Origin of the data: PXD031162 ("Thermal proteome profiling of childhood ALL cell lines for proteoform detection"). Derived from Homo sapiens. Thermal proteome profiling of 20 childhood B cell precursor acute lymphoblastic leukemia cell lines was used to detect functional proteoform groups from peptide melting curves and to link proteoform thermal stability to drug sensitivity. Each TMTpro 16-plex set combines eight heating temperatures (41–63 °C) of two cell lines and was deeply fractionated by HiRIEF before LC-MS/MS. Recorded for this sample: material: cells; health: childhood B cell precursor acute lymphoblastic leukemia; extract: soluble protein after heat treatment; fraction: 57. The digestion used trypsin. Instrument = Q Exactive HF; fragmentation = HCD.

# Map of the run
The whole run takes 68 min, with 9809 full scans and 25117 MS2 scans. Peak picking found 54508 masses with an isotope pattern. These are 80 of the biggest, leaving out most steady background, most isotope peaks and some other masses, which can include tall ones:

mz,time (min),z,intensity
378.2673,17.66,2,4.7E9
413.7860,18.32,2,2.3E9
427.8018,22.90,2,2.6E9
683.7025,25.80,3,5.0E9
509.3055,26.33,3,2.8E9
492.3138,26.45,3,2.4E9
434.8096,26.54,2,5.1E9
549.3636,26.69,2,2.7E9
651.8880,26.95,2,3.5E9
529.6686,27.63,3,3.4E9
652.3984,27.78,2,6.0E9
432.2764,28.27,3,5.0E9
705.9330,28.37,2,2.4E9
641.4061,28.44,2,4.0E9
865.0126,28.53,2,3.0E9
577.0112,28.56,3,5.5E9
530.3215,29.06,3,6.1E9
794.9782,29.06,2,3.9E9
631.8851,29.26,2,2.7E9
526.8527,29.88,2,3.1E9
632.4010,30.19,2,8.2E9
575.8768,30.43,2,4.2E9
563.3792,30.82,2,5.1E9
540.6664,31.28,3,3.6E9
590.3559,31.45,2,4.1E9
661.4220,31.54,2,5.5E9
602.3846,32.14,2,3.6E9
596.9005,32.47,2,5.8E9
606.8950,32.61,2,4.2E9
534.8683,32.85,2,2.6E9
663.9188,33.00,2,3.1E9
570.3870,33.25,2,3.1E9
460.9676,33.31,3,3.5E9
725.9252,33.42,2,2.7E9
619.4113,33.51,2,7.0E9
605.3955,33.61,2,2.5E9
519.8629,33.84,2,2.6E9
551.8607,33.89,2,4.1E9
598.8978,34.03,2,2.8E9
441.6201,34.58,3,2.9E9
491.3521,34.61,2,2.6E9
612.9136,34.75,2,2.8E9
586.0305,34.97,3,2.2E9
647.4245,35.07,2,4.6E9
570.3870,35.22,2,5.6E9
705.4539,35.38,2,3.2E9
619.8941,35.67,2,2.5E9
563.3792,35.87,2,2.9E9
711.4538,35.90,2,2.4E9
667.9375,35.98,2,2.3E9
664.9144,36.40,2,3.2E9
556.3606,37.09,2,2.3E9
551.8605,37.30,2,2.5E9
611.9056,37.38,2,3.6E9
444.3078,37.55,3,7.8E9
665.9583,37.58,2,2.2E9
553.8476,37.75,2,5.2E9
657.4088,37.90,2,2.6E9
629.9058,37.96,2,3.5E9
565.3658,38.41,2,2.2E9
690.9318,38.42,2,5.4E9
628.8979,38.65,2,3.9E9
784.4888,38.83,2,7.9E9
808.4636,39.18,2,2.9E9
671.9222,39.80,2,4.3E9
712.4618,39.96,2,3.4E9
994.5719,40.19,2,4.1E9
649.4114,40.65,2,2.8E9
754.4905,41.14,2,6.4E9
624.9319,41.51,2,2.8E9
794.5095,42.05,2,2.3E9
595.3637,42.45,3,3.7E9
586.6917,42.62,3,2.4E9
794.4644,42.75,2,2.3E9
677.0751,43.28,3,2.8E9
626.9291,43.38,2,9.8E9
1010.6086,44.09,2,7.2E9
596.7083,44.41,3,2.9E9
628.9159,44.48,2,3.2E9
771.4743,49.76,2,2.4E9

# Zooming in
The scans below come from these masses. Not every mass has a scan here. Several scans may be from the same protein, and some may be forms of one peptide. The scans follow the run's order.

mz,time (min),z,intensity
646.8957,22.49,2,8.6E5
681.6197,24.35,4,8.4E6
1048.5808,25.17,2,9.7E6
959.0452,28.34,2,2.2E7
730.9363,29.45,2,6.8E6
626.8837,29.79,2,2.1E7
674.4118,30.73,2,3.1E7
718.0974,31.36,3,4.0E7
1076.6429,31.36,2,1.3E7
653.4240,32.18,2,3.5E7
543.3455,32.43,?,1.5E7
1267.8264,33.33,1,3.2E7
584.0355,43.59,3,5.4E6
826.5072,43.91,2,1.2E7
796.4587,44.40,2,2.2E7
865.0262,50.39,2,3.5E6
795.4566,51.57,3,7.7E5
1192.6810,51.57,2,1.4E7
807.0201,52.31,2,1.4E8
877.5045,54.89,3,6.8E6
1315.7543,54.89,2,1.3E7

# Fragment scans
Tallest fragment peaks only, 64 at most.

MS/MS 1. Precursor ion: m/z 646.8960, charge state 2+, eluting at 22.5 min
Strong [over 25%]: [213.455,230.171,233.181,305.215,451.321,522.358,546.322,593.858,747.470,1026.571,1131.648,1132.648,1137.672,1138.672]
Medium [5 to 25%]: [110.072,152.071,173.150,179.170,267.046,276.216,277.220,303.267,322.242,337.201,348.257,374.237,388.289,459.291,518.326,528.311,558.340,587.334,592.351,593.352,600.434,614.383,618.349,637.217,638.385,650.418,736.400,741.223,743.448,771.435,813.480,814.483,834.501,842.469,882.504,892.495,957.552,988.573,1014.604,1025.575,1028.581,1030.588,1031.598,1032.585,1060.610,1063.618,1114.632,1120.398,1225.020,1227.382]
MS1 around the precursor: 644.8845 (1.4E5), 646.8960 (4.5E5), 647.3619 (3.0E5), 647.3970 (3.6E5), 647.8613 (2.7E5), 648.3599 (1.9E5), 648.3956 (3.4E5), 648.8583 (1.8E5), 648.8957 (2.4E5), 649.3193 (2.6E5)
Putative peptide: [TMTpro]-PGSPQAK[TMTpro] (very high, 98%)
Protein: Nuclear pore complex protein Nup214 (NUP214, P35658)
Identified fragments: {"305.215": "cleaved tag", "374.237": "y4(2+)", "451.321": "y1", "459.291": "b2", "518.326": "a3", "522.358": "y2", "528.311": "b3-H2O", "546.322": "b3", "638.385": "parent-NH3(2+)", "650.418": "y3", "747.470": "y4", "771.435": "b5", "834.501": "y5", "842.469": "b6"}

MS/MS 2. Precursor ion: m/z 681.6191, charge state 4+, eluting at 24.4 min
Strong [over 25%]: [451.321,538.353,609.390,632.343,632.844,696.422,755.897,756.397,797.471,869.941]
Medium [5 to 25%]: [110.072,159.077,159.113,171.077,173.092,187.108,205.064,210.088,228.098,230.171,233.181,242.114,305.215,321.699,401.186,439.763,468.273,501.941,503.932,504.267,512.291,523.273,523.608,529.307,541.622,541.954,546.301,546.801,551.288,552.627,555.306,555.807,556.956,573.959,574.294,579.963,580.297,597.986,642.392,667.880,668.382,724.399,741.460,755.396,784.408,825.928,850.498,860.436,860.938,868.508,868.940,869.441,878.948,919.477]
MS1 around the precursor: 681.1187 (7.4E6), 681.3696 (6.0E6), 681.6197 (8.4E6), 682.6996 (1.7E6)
Putative peptide: [TMTpro]-SHLVHGSSPGVM[Oxidation]GTSVATSASK[TMTpro] via the M+2 peak (very high, 99%)
Protein: Nuclear pore complex protein Nup214 (NUP214, P35658)
Identified fragments: {"110.072": "Imm-H", "159.077": "internal GT", "159.113": "internal SV-CO", "173.092": "internal AT", "187.108": "internal SV", "205.064": "internal M[Oxidation]G", "242.114": "internal SPG", "305.215": "cleaved tag", "321.699": "b3(2+)", "401.186": "internal PGVM[Oxidation]", "439.763": "b5(2+)", "451.321": "y1", "468.273": "b6(2+)", "503.932": "b12(3+)", "504.267": "b12(3+) iso1", "529.307": "b2", "538.353": "y2", "546.301": "b8-H2O(2+)", "546.801": "b8-H2O(2+) iso1", "555.306": "b8(2+)", "555.807": "b8(2+) iso1", "609.390": "y3", "632.343": "b10(2+)", "632.844": "b10(2+) iso1", "642.392": "b3", "696.422": "y4", "741.460": "b4", "755.396": "b12(2+)", "755.897": "b12(2+) iso1", "756.397": "b12(2+) iso2", "797.471": "y5", "850.498": "y6-H2O", "868.508": "y6", "868.940": "b15-H2O(2+)", "869.441": "b15-H2O(2+) iso1", "869.941": "b15-H2O(2+) iso2"}

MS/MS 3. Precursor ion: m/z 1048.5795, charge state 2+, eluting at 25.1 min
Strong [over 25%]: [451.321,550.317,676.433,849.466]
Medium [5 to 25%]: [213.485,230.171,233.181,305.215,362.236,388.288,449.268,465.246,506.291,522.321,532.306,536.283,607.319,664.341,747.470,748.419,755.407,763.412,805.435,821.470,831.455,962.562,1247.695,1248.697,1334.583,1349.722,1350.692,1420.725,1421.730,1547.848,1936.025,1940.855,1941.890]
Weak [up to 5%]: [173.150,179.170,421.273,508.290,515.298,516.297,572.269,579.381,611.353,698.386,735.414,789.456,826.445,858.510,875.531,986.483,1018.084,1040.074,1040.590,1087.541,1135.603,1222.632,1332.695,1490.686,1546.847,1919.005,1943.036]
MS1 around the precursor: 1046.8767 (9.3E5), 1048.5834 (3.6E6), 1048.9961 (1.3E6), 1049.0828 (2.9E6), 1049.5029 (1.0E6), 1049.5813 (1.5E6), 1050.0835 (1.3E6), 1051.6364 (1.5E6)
Putative peptide: [TMTpro]-GSTPTTPTSSQAPQK[TMTpro] (very high, 99%)
Protein: Nuclear pore complex protein Nup214 (NUP214, P35658)
Identified fragments: {"305.215": "cleaved tag", "362.236": "b1", "421.273": "a2", "449.268": "b2", "451.321": "y1", "516.297": "y7-H2O(2+)", "522.321": "a3", "532.306": "b3-H2O", "550.317": "b3", "572.269": "internal PTSSQA", "579.381": "y2", "676.433": "y3", "747.470": "y4", "748.419": "b5", "821.470": "a6", "831.455": "b6-H2O", "849.466": "b6", "858.510": "y5-NH3", "875.531": "y5", "962.562": "y6", "1040.074": "parent-NH3(2+)", "1247.695": "y9", "1248.697": "y9 iso1", "1420.725": "b12", "1546.847": "y12"}

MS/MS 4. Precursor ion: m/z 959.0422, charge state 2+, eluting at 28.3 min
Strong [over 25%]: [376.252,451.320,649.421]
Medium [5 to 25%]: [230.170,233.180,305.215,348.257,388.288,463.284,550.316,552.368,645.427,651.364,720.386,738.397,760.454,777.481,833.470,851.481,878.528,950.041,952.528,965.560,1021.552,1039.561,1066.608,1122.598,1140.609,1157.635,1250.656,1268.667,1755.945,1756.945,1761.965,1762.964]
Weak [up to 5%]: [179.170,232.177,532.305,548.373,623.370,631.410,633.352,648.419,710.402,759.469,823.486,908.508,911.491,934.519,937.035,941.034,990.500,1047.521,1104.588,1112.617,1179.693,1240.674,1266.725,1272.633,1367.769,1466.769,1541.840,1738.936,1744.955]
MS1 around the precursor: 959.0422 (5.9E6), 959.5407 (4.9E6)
Putative peptide: [TMTpro]-ASSTSLTSTQPTK[TMTpro] (very high, 99%)
Protein: Nuclear pore complex protein Nup214 (NUP214, P35658)
Identified fragments: {"305.215": "cleaved tag", "348.257": "a1", "376.252": "b1", "451.320": "y1", "463.284": "b2", "532.305": "b3-H2O", "550.316": "b3", "552.368": "y2", "623.370": "a4", "631.410": "y3-H2O", "633.352": "b4-H2O", "649.421": "y3", "651.364": "b4", "710.402": "a5", "720.386": "b5-H2O", "738.397": "b5", "759.469": "y4-H2O", "760.454": "y4-NH3", "777.481": "y4", "823.486": "a6", "833.470": "b6-H2O", "851.481": "b6", "878.528": "y5", "934.519": "b7-H2O", "950.041": "parent-H2O(2+)", "952.528": "b7", "965.560": "y6", "1021.552": "b8-H2O", "1039.561": "b8", "1066.608": "y7", "1112.617": "a9", "1122.598": "b9-H2O", "1140.609": "b9", "1179.693": "y8", "1240.674": "a10", "1250.656": "b10-H2O", "1266.725": "y9", "1268.667": "b10", "1367.769": "y10", "1466.769": "b12", "1541.840": "y12"}

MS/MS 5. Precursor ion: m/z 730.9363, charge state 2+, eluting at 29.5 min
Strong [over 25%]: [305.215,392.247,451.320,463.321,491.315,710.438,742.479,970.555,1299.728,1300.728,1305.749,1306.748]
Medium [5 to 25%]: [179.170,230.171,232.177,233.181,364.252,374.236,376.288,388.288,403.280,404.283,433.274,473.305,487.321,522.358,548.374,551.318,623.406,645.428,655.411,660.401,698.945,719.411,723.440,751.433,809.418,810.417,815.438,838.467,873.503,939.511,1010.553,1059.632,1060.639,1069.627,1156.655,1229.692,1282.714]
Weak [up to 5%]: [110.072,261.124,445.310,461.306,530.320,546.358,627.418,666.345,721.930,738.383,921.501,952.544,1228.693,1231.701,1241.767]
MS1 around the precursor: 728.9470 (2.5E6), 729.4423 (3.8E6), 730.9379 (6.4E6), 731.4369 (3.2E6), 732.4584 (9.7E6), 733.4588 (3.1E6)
Putative peptide: [TMTpro]-SVPYSTAK[TMTpro] (very high, 99%)
Protein: Nuclear pore complex protein Nup214 (NUP214, P35658)
Identified fragments: {"261.124": "internal PY", "305.215": "cleaved tag", "364.252": "a1", "392.247": "b1", "451.320": "y1", "463.321": "a2", "473.305": "b2-H2O", "491.315": "b2", "522.358": "y2", "623.406": "y3", "710.438": "y4", "721.930": "parent-H2O(2+)", "723.440": "a4", "751.433": "b4", "838.467": "b5", "873.503": "y5", "921.501": "b6-H2O", "939.511": "b6", "952.544": "y6-H2O", "970.555": "y6", "1010.553": "b7", "1069.627": "y7"}

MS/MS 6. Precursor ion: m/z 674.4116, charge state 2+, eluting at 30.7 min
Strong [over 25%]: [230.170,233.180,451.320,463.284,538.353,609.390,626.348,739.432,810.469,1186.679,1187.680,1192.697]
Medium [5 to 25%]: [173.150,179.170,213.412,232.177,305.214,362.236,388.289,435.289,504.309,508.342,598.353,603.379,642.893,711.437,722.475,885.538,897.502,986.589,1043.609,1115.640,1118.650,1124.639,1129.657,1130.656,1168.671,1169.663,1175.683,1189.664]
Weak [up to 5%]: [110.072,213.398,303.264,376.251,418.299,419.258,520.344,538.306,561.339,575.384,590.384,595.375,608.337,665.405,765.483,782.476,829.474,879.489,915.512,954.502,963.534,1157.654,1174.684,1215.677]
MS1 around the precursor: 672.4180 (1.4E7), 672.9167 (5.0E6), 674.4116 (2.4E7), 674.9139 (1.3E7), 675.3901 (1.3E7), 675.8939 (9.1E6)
Putative peptide: [TMTpro]-GTYLASK[TMTpro] (very high, 99%)
Protein: Hydroxysteroid dehydrogenase-like protein 2 (HSDL2, Q6YN16)
Identified fragments: {"305.214": "cleaved tag", "362.236": "b1", "435.289": "a2", "451.320": "y1", "463.284": "b2", "520.344": "y2-H2O", "538.353": "y2", "598.353": "a3", "608.337": "b3-H2O", "609.390": "y3", "626.348": "b3", "665.405": "parent-H2O(2+)", "711.437": "a4", "722.475": "y4", "739.432": "b4", "782.476": "a5", "810.469": "b5", "879.489": "b6-H2O", "885.538": "y5", "897.502": "b6", "986.589": "y6"}

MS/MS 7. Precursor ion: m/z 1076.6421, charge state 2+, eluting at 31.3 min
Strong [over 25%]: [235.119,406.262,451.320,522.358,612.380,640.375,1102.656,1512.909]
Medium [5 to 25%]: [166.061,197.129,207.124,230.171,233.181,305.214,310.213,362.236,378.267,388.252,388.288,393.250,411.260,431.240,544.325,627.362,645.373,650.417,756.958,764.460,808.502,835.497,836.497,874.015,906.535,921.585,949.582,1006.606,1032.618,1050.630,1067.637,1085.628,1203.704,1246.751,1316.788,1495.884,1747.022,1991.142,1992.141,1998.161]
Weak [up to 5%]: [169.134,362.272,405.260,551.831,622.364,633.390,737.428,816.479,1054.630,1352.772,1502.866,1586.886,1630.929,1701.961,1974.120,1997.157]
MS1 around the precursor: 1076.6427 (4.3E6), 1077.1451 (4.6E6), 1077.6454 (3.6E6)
Putative peptide: [TMTpro]-TPHPVLTPVAANQAK[TMTpro] (very high, 99%)
Protein: Nuclear pore complex protein Nup214 (NUP214, P35658)
Identified fragments: {"169.134": "internal PV-CO", "197.129": "internal PV", "207.124": "internal PH-CO", "235.119": "internal PH", "305.214": "cleaved tag", "310.213": "internal PVL", "378.267": "a1", "406.262": "b1", "411.260": "internal PVLT", "431.240": "internal PHPV", "451.320": "y1", "522.358": "y2", "544.325": "internal PHPVL", "551.831": "y8(2+)", "612.380": "a3", "622.364": "b3-H2O", "633.390": "y3-NH3", "640.375": "b3", "645.373": "internal PHPVLT", "650.417": "y3", "737.428": "b4", "756.958": "y12(2+)", "764.460": "y4", "808.502": "a5", "816.479": "y13-H2O(2+)", "835.497": "y5", "836.497": "b5", "874.015": "y14(2+)", "906.535": "y6", "921.585": "a6", "949.582": "b6", "1032.618": "b7-H2O", "1050.630": "b7", "1067.637": "parent-H2O(2+)", "1085.628": "y8-NH3", "1102.656": "y8", "1203.704": "y9", "1246.751": "b9", "1316.788": "y10", "1495.884": "y12-NH3", "1502.866": "b12", "1512.909": "y12", "1630.929": "b13", "1701.961": "b14", "1747.022": "y14"}

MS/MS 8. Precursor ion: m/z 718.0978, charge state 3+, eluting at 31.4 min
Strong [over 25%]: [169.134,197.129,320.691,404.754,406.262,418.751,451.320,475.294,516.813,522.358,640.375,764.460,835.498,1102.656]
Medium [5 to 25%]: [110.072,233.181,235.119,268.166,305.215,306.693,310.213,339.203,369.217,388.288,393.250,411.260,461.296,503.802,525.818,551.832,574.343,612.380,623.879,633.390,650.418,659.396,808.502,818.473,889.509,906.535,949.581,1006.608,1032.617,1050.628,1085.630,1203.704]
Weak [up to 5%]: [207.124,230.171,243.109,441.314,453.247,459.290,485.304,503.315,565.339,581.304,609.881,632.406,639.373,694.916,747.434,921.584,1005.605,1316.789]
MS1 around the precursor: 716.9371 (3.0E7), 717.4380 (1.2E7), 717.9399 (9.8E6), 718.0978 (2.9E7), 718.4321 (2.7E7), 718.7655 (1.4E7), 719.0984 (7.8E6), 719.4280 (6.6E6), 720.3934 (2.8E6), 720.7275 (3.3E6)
Same neutral mass as scan 7, at another charge and at about the same time. Recurring here: scan 7's y3, y4, y5, y6, y8, y8(2+), y9 and y10.
Putative peptide: [TMTpro]-TPHPVLTPVAANQAK[TMTpro] (very high, 99%)
Protein: Nuclear pore complex protein Nup214 (NUP214, P35658)
Identified fragments: {"110.072": "Imm-H", "169.134": "internal PV-CO", "197.129": "internal PV", "207.124": "internal PH-CO", "235.119": "internal PH", "243.109": "internal NQ", "268.166": "internal PVA", "305.215": "cleaved tag", "310.213": "internal PVL", "320.691": "b3(2+)", "339.203": "internal PVAA", "369.217": "b4(2+)", "406.262": "b1", "411.260": "internal PVLT", "418.751": "b5(2+)", "451.320": "y1", "453.247": "internal PVAAN", "475.294": "b6(2+)", "485.304": "b2-H2O", "503.315": "b2", "516.813": "b7-H2O(2+)", "522.358": "y2", "525.818": "b7(2+)", "551.832": "y8(2+)", "565.339": "b8-H2O(2+)", "574.343": "b8(2+)", "581.304": "internal PVAANQ", "612.380": "a3", "623.879": "b9(2+)", "632.406": "y3-H2O", "633.390": "y3-NH3", "640.375": "b3", "650.418": "y3", "659.396": "b10(2+)", "694.916": "b11(2+)", "747.434": "y4-NH3", "764.460": "y4", "835.498": "y5", "889.509": "y6-NH3", "906.535": "y6", "921.584": "a6", "949.581": "b6", "1005.605": "y7", "1032.617": "b7-H2O", "1050.628": "b7", "1085.630": "y8-NH3", "1102.656": "y8", "1203.704": "y9", "1316.789": "y10"}

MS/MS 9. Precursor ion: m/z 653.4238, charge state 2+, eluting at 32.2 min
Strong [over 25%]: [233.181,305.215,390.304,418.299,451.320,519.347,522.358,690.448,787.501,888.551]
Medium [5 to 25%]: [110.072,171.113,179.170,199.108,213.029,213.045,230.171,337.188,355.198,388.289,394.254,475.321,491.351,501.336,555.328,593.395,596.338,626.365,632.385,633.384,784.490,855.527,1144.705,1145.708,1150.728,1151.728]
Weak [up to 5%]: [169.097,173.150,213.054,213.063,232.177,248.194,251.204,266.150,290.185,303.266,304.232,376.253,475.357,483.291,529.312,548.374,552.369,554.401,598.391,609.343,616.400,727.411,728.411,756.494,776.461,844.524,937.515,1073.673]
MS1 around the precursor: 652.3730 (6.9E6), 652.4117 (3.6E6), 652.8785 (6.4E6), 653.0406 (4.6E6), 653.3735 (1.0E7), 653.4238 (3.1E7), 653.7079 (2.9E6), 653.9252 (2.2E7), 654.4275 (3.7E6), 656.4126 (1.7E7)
Putative peptide: [TMTpro]-ITPPAAK[TMTpro] (very high, 99%)
Protein: Nuclear pore complex protein Nup214 (NUP214, P35658)
Identified fragments: {"169.097": "internal PA", "171.113": "internal TP-CO", "199.108": "internal TP", "266.150": "internal PPA", "305.215": "cleaved tag", "337.188": "internal PPAA", "390.304": "a1", "394.254": "y5(2+)", "418.299": "b1", "451.320": "y1", "491.351": "a2", "501.336": "b2-H2O", "519.347": "b2", "522.358": "y2", "593.395": "y3", "598.391": "b3-H2O", "616.400": "b3", "690.448": "y4", "756.494": "a5", "784.490": "b5", "787.501": "y5", "855.527": "b6", "888.551": "y6"}

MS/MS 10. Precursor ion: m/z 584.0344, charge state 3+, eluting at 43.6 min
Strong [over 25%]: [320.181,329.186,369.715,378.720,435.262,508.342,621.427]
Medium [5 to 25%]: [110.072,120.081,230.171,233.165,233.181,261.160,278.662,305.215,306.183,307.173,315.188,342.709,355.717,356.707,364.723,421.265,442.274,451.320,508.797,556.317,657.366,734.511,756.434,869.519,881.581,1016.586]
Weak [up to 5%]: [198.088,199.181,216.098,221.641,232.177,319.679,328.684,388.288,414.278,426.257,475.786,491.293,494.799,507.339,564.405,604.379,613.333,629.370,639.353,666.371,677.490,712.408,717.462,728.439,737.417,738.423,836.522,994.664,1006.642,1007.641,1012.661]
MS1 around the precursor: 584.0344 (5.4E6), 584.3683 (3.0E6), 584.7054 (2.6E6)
Putative peptide: [TMTpro]-HNTVIFILGK[TMTpro] (very high, 99%)
Protein: Pseudouridylate synthase RPUSD2 (RPUSD2, Q8IZ73)
Identified fragments: {"110.072": "Imm-H", "120.081": "Imm-F", "198.088": "internal NT-H2O", "216.098": "internal NT", "221.641": "b1(2+)", "233.165": "internal IF-CO", "261.160": "internal IF", "278.662": "b2(2+)", "305.215": "cleaved tag", "320.181": "b3-H2O(2+)", "329.186": "b3(2+)", "369.715": "b4-H2O(2+)", "378.720": "b4(2+)", "414.278": "a1", "426.257": "b5-H2O(2+)", "435.262": "b5(2+)", "442.274": "b1", "451.320": "y1", "508.342": "y2", "508.797": "b6(2+)", "556.317": "b2", "621.427": "y3", "629.370": "a3", "639.353": "b3-H2O", "657.366": "b3", "728.439": "a4", "734.511": "y4", "738.423": "b4-H2O", "756.434": "b4", "869.519": "b5", "881.581": "y5", "994.664": "y6", "1016.586": "b6"}

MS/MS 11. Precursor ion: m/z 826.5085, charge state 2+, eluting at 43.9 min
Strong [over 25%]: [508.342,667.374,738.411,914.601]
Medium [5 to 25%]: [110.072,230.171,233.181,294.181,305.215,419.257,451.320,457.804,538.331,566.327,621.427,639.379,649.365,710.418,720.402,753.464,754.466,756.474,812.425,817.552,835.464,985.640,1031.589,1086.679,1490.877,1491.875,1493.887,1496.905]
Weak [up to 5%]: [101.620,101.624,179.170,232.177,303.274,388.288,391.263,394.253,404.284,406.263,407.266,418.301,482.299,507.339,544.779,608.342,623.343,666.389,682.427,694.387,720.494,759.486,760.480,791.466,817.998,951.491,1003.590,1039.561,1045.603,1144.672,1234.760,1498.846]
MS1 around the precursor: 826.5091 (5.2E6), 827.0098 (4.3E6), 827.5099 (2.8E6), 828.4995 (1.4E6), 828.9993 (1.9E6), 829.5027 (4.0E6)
Putative peptide: [TMTpro]-NFTAPPVLGK[TMTpro] (very high, 99%)
Protein: Nuclear pore complex protein Nup214 (NUP214, P35658)
Identified fragments: {"294.181": "internal PPV", "305.215": "cleaved tag", "391.263": "a1", "407.266": "internal PPVL", "419.257": "b1", "451.320": "y1", "457.804": "y6(2+)", "508.342": "y2", "538.331": "a2", "566.327": "b2", "621.427": "y3", "639.379": "a3", "649.365": "b3-H2O", "667.374": "b3", "710.418": "a4", "720.402": "b4-H2O", "720.494": "y4", "738.411": "b4", "817.552": "y5", "817.998": "parent-NH3(2+)", "835.464": "b5", "914.601": "y6", "985.640": "y7", "1003.590": "a7", "1031.589": "b7", "1086.679": "y8", "1144.672": "b8"}

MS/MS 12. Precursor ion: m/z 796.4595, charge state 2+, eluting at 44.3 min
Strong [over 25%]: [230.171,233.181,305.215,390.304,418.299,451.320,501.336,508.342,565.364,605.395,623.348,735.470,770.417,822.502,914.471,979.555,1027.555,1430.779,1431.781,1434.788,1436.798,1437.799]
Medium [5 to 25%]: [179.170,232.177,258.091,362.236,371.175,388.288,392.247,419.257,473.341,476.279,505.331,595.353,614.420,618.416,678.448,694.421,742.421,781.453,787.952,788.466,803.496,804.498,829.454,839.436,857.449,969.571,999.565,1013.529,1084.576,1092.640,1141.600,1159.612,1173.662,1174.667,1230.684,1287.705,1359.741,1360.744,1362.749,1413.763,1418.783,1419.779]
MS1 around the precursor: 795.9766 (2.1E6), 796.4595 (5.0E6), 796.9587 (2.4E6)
Putative peptide: [TMTpro]-GGGFFSGLGGK[TMTpro] (very high, 99%)
Protein: Nuclear pore complex protein Nup214 (NUP214, P35658)
Identified fragments: {"305.215": "cleaved tag", "362.236": "b1", "419.257": "b2", "451.320": "y1", "476.279": "b3", "508.342": "y2", "565.364": "y3", "595.353": "a4", "623.348": "b4", "678.448": "y4", "735.470": "y5", "742.421": "a5", "770.417": "b5", "787.952": "parent-NH3(2+)", "804.498": "y6-H2O", "822.502": "y6", "829.454": "a6", "839.436": "b6-H2O", "857.449": "b6", "914.471": "b7", "969.571": "y7", "999.565": "a8", "1027.555": "b8", "1084.576": "b9", "1141.600": "b10", "1173.662": "y9", "1230.684": "y10"}

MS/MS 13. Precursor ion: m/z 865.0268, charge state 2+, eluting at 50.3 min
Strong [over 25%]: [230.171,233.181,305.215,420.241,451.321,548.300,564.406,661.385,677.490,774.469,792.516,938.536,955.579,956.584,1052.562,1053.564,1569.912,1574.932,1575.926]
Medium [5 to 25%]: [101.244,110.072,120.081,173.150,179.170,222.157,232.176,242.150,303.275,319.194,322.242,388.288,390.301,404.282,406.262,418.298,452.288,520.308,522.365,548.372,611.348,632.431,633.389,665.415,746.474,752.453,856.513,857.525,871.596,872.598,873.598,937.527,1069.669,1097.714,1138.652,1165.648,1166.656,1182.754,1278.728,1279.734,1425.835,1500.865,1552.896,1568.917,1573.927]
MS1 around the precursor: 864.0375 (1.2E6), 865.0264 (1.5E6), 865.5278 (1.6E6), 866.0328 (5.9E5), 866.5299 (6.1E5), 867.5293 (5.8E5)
Putative peptide: [TMTpro]-DQLIYN[Deamidated]LLK[TMTpro] (very high, 99%)
Protein: L-lactate dehydrogenase A chain (LDHA, P00338)
Identified fragments: {"242.150": "internal QL", "305.215": "cleaved tag", "420.241": "b1", "451.321": "y1", "520.308": "a2", "548.300": "b2", "564.406": "y2", "633.389": "a3", "661.385": "b3", "677.490": "y3", "746.474": "a4", "774.469": "b4", "792.516": "y4", "856.513": "parent-NH3(2+)", "937.527": "b5", "955.579": "y5", "1052.562": "b6", "1165.648": "b7", "1278.728": "b8"}

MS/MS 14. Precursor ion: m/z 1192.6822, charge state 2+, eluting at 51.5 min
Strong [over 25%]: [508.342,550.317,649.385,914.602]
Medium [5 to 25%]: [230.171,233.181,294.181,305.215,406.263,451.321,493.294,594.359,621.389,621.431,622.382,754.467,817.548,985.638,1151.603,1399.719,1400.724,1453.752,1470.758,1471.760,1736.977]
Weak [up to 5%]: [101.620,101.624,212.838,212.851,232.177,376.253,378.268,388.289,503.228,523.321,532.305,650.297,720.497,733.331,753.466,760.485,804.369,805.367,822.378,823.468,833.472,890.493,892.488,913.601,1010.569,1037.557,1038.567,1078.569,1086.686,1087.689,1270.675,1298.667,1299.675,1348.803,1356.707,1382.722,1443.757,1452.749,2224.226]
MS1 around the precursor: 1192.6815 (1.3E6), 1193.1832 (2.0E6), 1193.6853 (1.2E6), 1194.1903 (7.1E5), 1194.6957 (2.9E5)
Against scan 11, this peptide measures about 732.35 Da heavier. Shared peaks include that scan's y1, y2, y3, y4, y5, y6, y7 and y8. Moved by the same mass: that scan's b1 to 1151.603 (b9 here), b2 to 1298.667 (b10 here), b3 to 1399.719 (b11 here), b4 to 1470.758 (b12 here).
Putative peptide: [TMTpro]-TSGVPSGFNFTAPPVLGK[TMTpro] (very high, 99%)
Protein: Nuclear pore complex protein Nup214 (NUP214, P35658)
Identified fragments: {"294.181": "internal PPV", "305.215": "cleaved tag", "378.268": "a1", "406.263": "b1", "451.321": "y1", "493.294": "b2", "503.228": "internal PSGFN", "508.342": "y2", "532.305": "b3-H2O", "550.317": "b3", "621.389": "a4", "621.431": "y3", "649.385": "b4", "650.297": "internal PSGFNF", "720.497": "y4", "817.548": "y5", "833.472": "b6", "890.493": "b7", "914.602": "y6", "985.638": "y7", "1037.557": "b8", "1038.567": "b8 iso1", "1086.686": "y8", "1087.689": "y8 iso1", "1151.603": "b9", "1270.675": "a10", "1298.667": "b10", "1299.675": "b10 iso1", "1399.719": "b11", "1400.724": "b11 iso1", "1452.749": "b12-H2O", "1470.758": "b12"}

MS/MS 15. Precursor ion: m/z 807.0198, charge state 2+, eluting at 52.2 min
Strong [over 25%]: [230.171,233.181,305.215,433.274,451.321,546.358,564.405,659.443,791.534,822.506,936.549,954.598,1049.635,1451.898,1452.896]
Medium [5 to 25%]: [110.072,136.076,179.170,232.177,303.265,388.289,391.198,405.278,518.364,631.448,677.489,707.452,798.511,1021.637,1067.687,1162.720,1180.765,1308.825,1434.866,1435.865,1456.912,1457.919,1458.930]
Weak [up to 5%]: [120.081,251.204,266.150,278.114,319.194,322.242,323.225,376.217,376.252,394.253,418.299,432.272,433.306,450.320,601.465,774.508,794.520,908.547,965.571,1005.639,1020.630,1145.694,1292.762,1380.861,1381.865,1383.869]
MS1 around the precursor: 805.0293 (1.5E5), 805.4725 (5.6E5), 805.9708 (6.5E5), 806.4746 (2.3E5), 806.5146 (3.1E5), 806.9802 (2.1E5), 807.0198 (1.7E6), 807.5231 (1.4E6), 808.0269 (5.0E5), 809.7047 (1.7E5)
Relative to scan 13, the neutral mass is about 116.01 Da lighter. The peaks in common include scan 13's y1, y2 and y3. Moved by the same mass: scan 13's b6 to 936.549 (b5 here), b7 to 1049.635 (b6 here), b8 to 1162.720 (b7 here).
Putative peptide: [TMTpro]-QLIYNLLK[TMTpro] (very high, 99%)
Protein: L-lactate dehydrogenase A chain (LDHA, P00338)
Identified fragments: {"136.076": "Imm-Y", "278.114": "internal YN", "305.215": "cleaved tag", "391.198": "internal IYN", "405.278": "a1", "433.274": "b1", "451.321": "y1", "518.364": "a2", "546.358": "b2", "564.405": "y2", "631.448": "a3", "659.443": "b3", "677.489": "y3", "774.508": "y4-NH3", "791.534": "y4", "798.511": "parent-NH3(2+)", "822.506": "b4", "936.549": "b5", "954.598": "y5", "1021.637": "a6", "1049.635": "b6", "1067.687": "y6", "1145.694": "b7-NH3", "1162.720": "b7", "1180.765": "y7"}

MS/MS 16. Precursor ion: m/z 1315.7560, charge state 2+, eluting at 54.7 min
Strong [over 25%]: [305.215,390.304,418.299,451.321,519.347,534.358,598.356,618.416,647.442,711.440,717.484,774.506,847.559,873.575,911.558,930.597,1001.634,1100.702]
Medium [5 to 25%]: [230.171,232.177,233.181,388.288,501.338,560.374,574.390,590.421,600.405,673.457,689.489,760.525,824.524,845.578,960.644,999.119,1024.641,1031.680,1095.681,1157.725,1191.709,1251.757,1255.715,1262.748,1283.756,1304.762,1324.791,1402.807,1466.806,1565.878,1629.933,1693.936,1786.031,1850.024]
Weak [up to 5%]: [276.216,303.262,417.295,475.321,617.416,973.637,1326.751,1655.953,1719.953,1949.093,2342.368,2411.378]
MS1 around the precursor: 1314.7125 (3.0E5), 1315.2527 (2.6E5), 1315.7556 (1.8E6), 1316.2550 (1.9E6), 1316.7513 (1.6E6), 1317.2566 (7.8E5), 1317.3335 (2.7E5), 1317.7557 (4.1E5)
Putative peptide: [TMTpro]-ITVVGVGAVGM[Oxidation]AC[Carbamidomethyl]AISILM[Oxidation]K[TMTpro] (very high, 99%)
Protein: L-lactate dehydrogenase A chain (LDHA, P00338)
Identified fragments: {"305.215": "cleaved tag", "390.304": "a1", "418.299": "b1", "451.321": "y1", "501.338": "b2-H2O", "519.347": "b2", "534.358": "y2-CH4SO", "590.421": "a3", "598.356": "y2", "600.405": "b3-H2O", "618.416": "b3", "647.442": "y3-CH4SO", "689.489": "a4", "711.440": "y3", "717.484": "b4", "760.525": "y4-CH4SO", "774.506": "b5", "824.524": "y4", "845.578": "a6", "847.559": "y5-CH4SO", "873.575": "b6", "911.558": "y5", "930.597": "b7", "960.644": "y6-CH4SO", "973.637": "a8", "1001.634": "b8", "1024.641": "y6", "1031.680": "y7-CH4SO", "1095.681": "y7", "1100.702": "b9", "1157.725": "b10", "1191.709": "y8-CH4SO", "1255.715": "y8", "1262.748": "y9-CH4SO", "1283.756": "parent-CH4SO(2+)", "1304.762": "b11", "1326.751": "y9", "1466.806": "y11-CH4SO", "1565.878": "y12-CH4SO", "1655.953": "b15-CH4SO", "1693.936": "y14-CH4SO", "1719.953": "b15", "1850.024": "y16-CH4SO", "1949.093": "y17-CH4SO"}

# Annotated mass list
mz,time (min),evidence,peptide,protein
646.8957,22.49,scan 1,[TMTpro]-PGSPQAK[TMTpro],NUP214
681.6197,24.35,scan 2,[TMTpro]-SHLVHGSSPGVM[Oxidation]GTSVATSASK[TMTpro] via the M+2 peak,NUP214
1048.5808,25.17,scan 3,[TMTpro]-GSTPTTPTSSQAPQK[TMTpro],NUP214
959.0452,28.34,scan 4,[TMTpro]-ASSTSLTSTQPTK[TMTpro],NUP214
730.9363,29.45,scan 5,[TMTpro]-SVPYSTAK[TMTpro],NUP214
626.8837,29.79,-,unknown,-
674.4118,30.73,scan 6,[TMTpro]-GTYLASK[TMTpro],HSDL2
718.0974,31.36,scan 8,[TMTpro]-TPHPVLTPVAANQAK[TMTpro],NUP214
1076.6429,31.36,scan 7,[TMTpro]-TPHPVLTPVAANQAK[TMTpro],NUP214
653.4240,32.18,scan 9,[TMTpro]-ITPPAAK[TMTpro],NUP214
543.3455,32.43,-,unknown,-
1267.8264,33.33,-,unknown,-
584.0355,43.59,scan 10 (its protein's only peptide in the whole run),[TMTpro]-HNTVIFILGK[TMTpro],RPUSD2 (rests on one peptide)
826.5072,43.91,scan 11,[TMTpro]-NFTAPPVLGK[TMTpro],NUP214
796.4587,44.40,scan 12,[TMTpro]-GGGFFSGLGGK[TMTpro],NUP214
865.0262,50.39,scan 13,[TMTpro]-DQLIYN[Deamidated]LLK[TMTpro],LDHA
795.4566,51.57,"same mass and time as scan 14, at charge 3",[TMTpro]-TSGVPSGFNFTAPPVLGK[TMTpro],NUP214
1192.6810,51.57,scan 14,[TMTpro]-TSGVPSGFNFTAPPVLGK[TMTpro],NUP214
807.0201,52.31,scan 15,[TMTpro]-QLIYNLLK[TMTpro],LDHA
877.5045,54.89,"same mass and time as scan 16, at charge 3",[TMTpro]-ITVVGVGAVGM[Oxidation]AC[Carbamidomethyl]AISILM[Oxidation]K[TMTpro],LDHA
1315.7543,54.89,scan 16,[TMTpro]-ITVVGVGAVGM[Oxidation]AC[Carbamidomethyl]AISILM[Oxidation]K[TMTpro],LDHA

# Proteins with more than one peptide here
- Scans 1, 2, 3, 4, 5, 7, 8, 9, 11, 12 and 14: 10 peptides of Nuclear pore complex protein Nup214 (NUP214, P35658). These scans cover residues 432-446, 669-682, 1038-1059, 1142-1164, 1352-1382 and 1882-1892 of its 2090 residues.
- Scans 13, 15 and 16: 3 peptides of L-lactate dehydrogenase A chain (LDHA, P00338). These scans cover residues 6-14 and 23-42 of its 332 residues.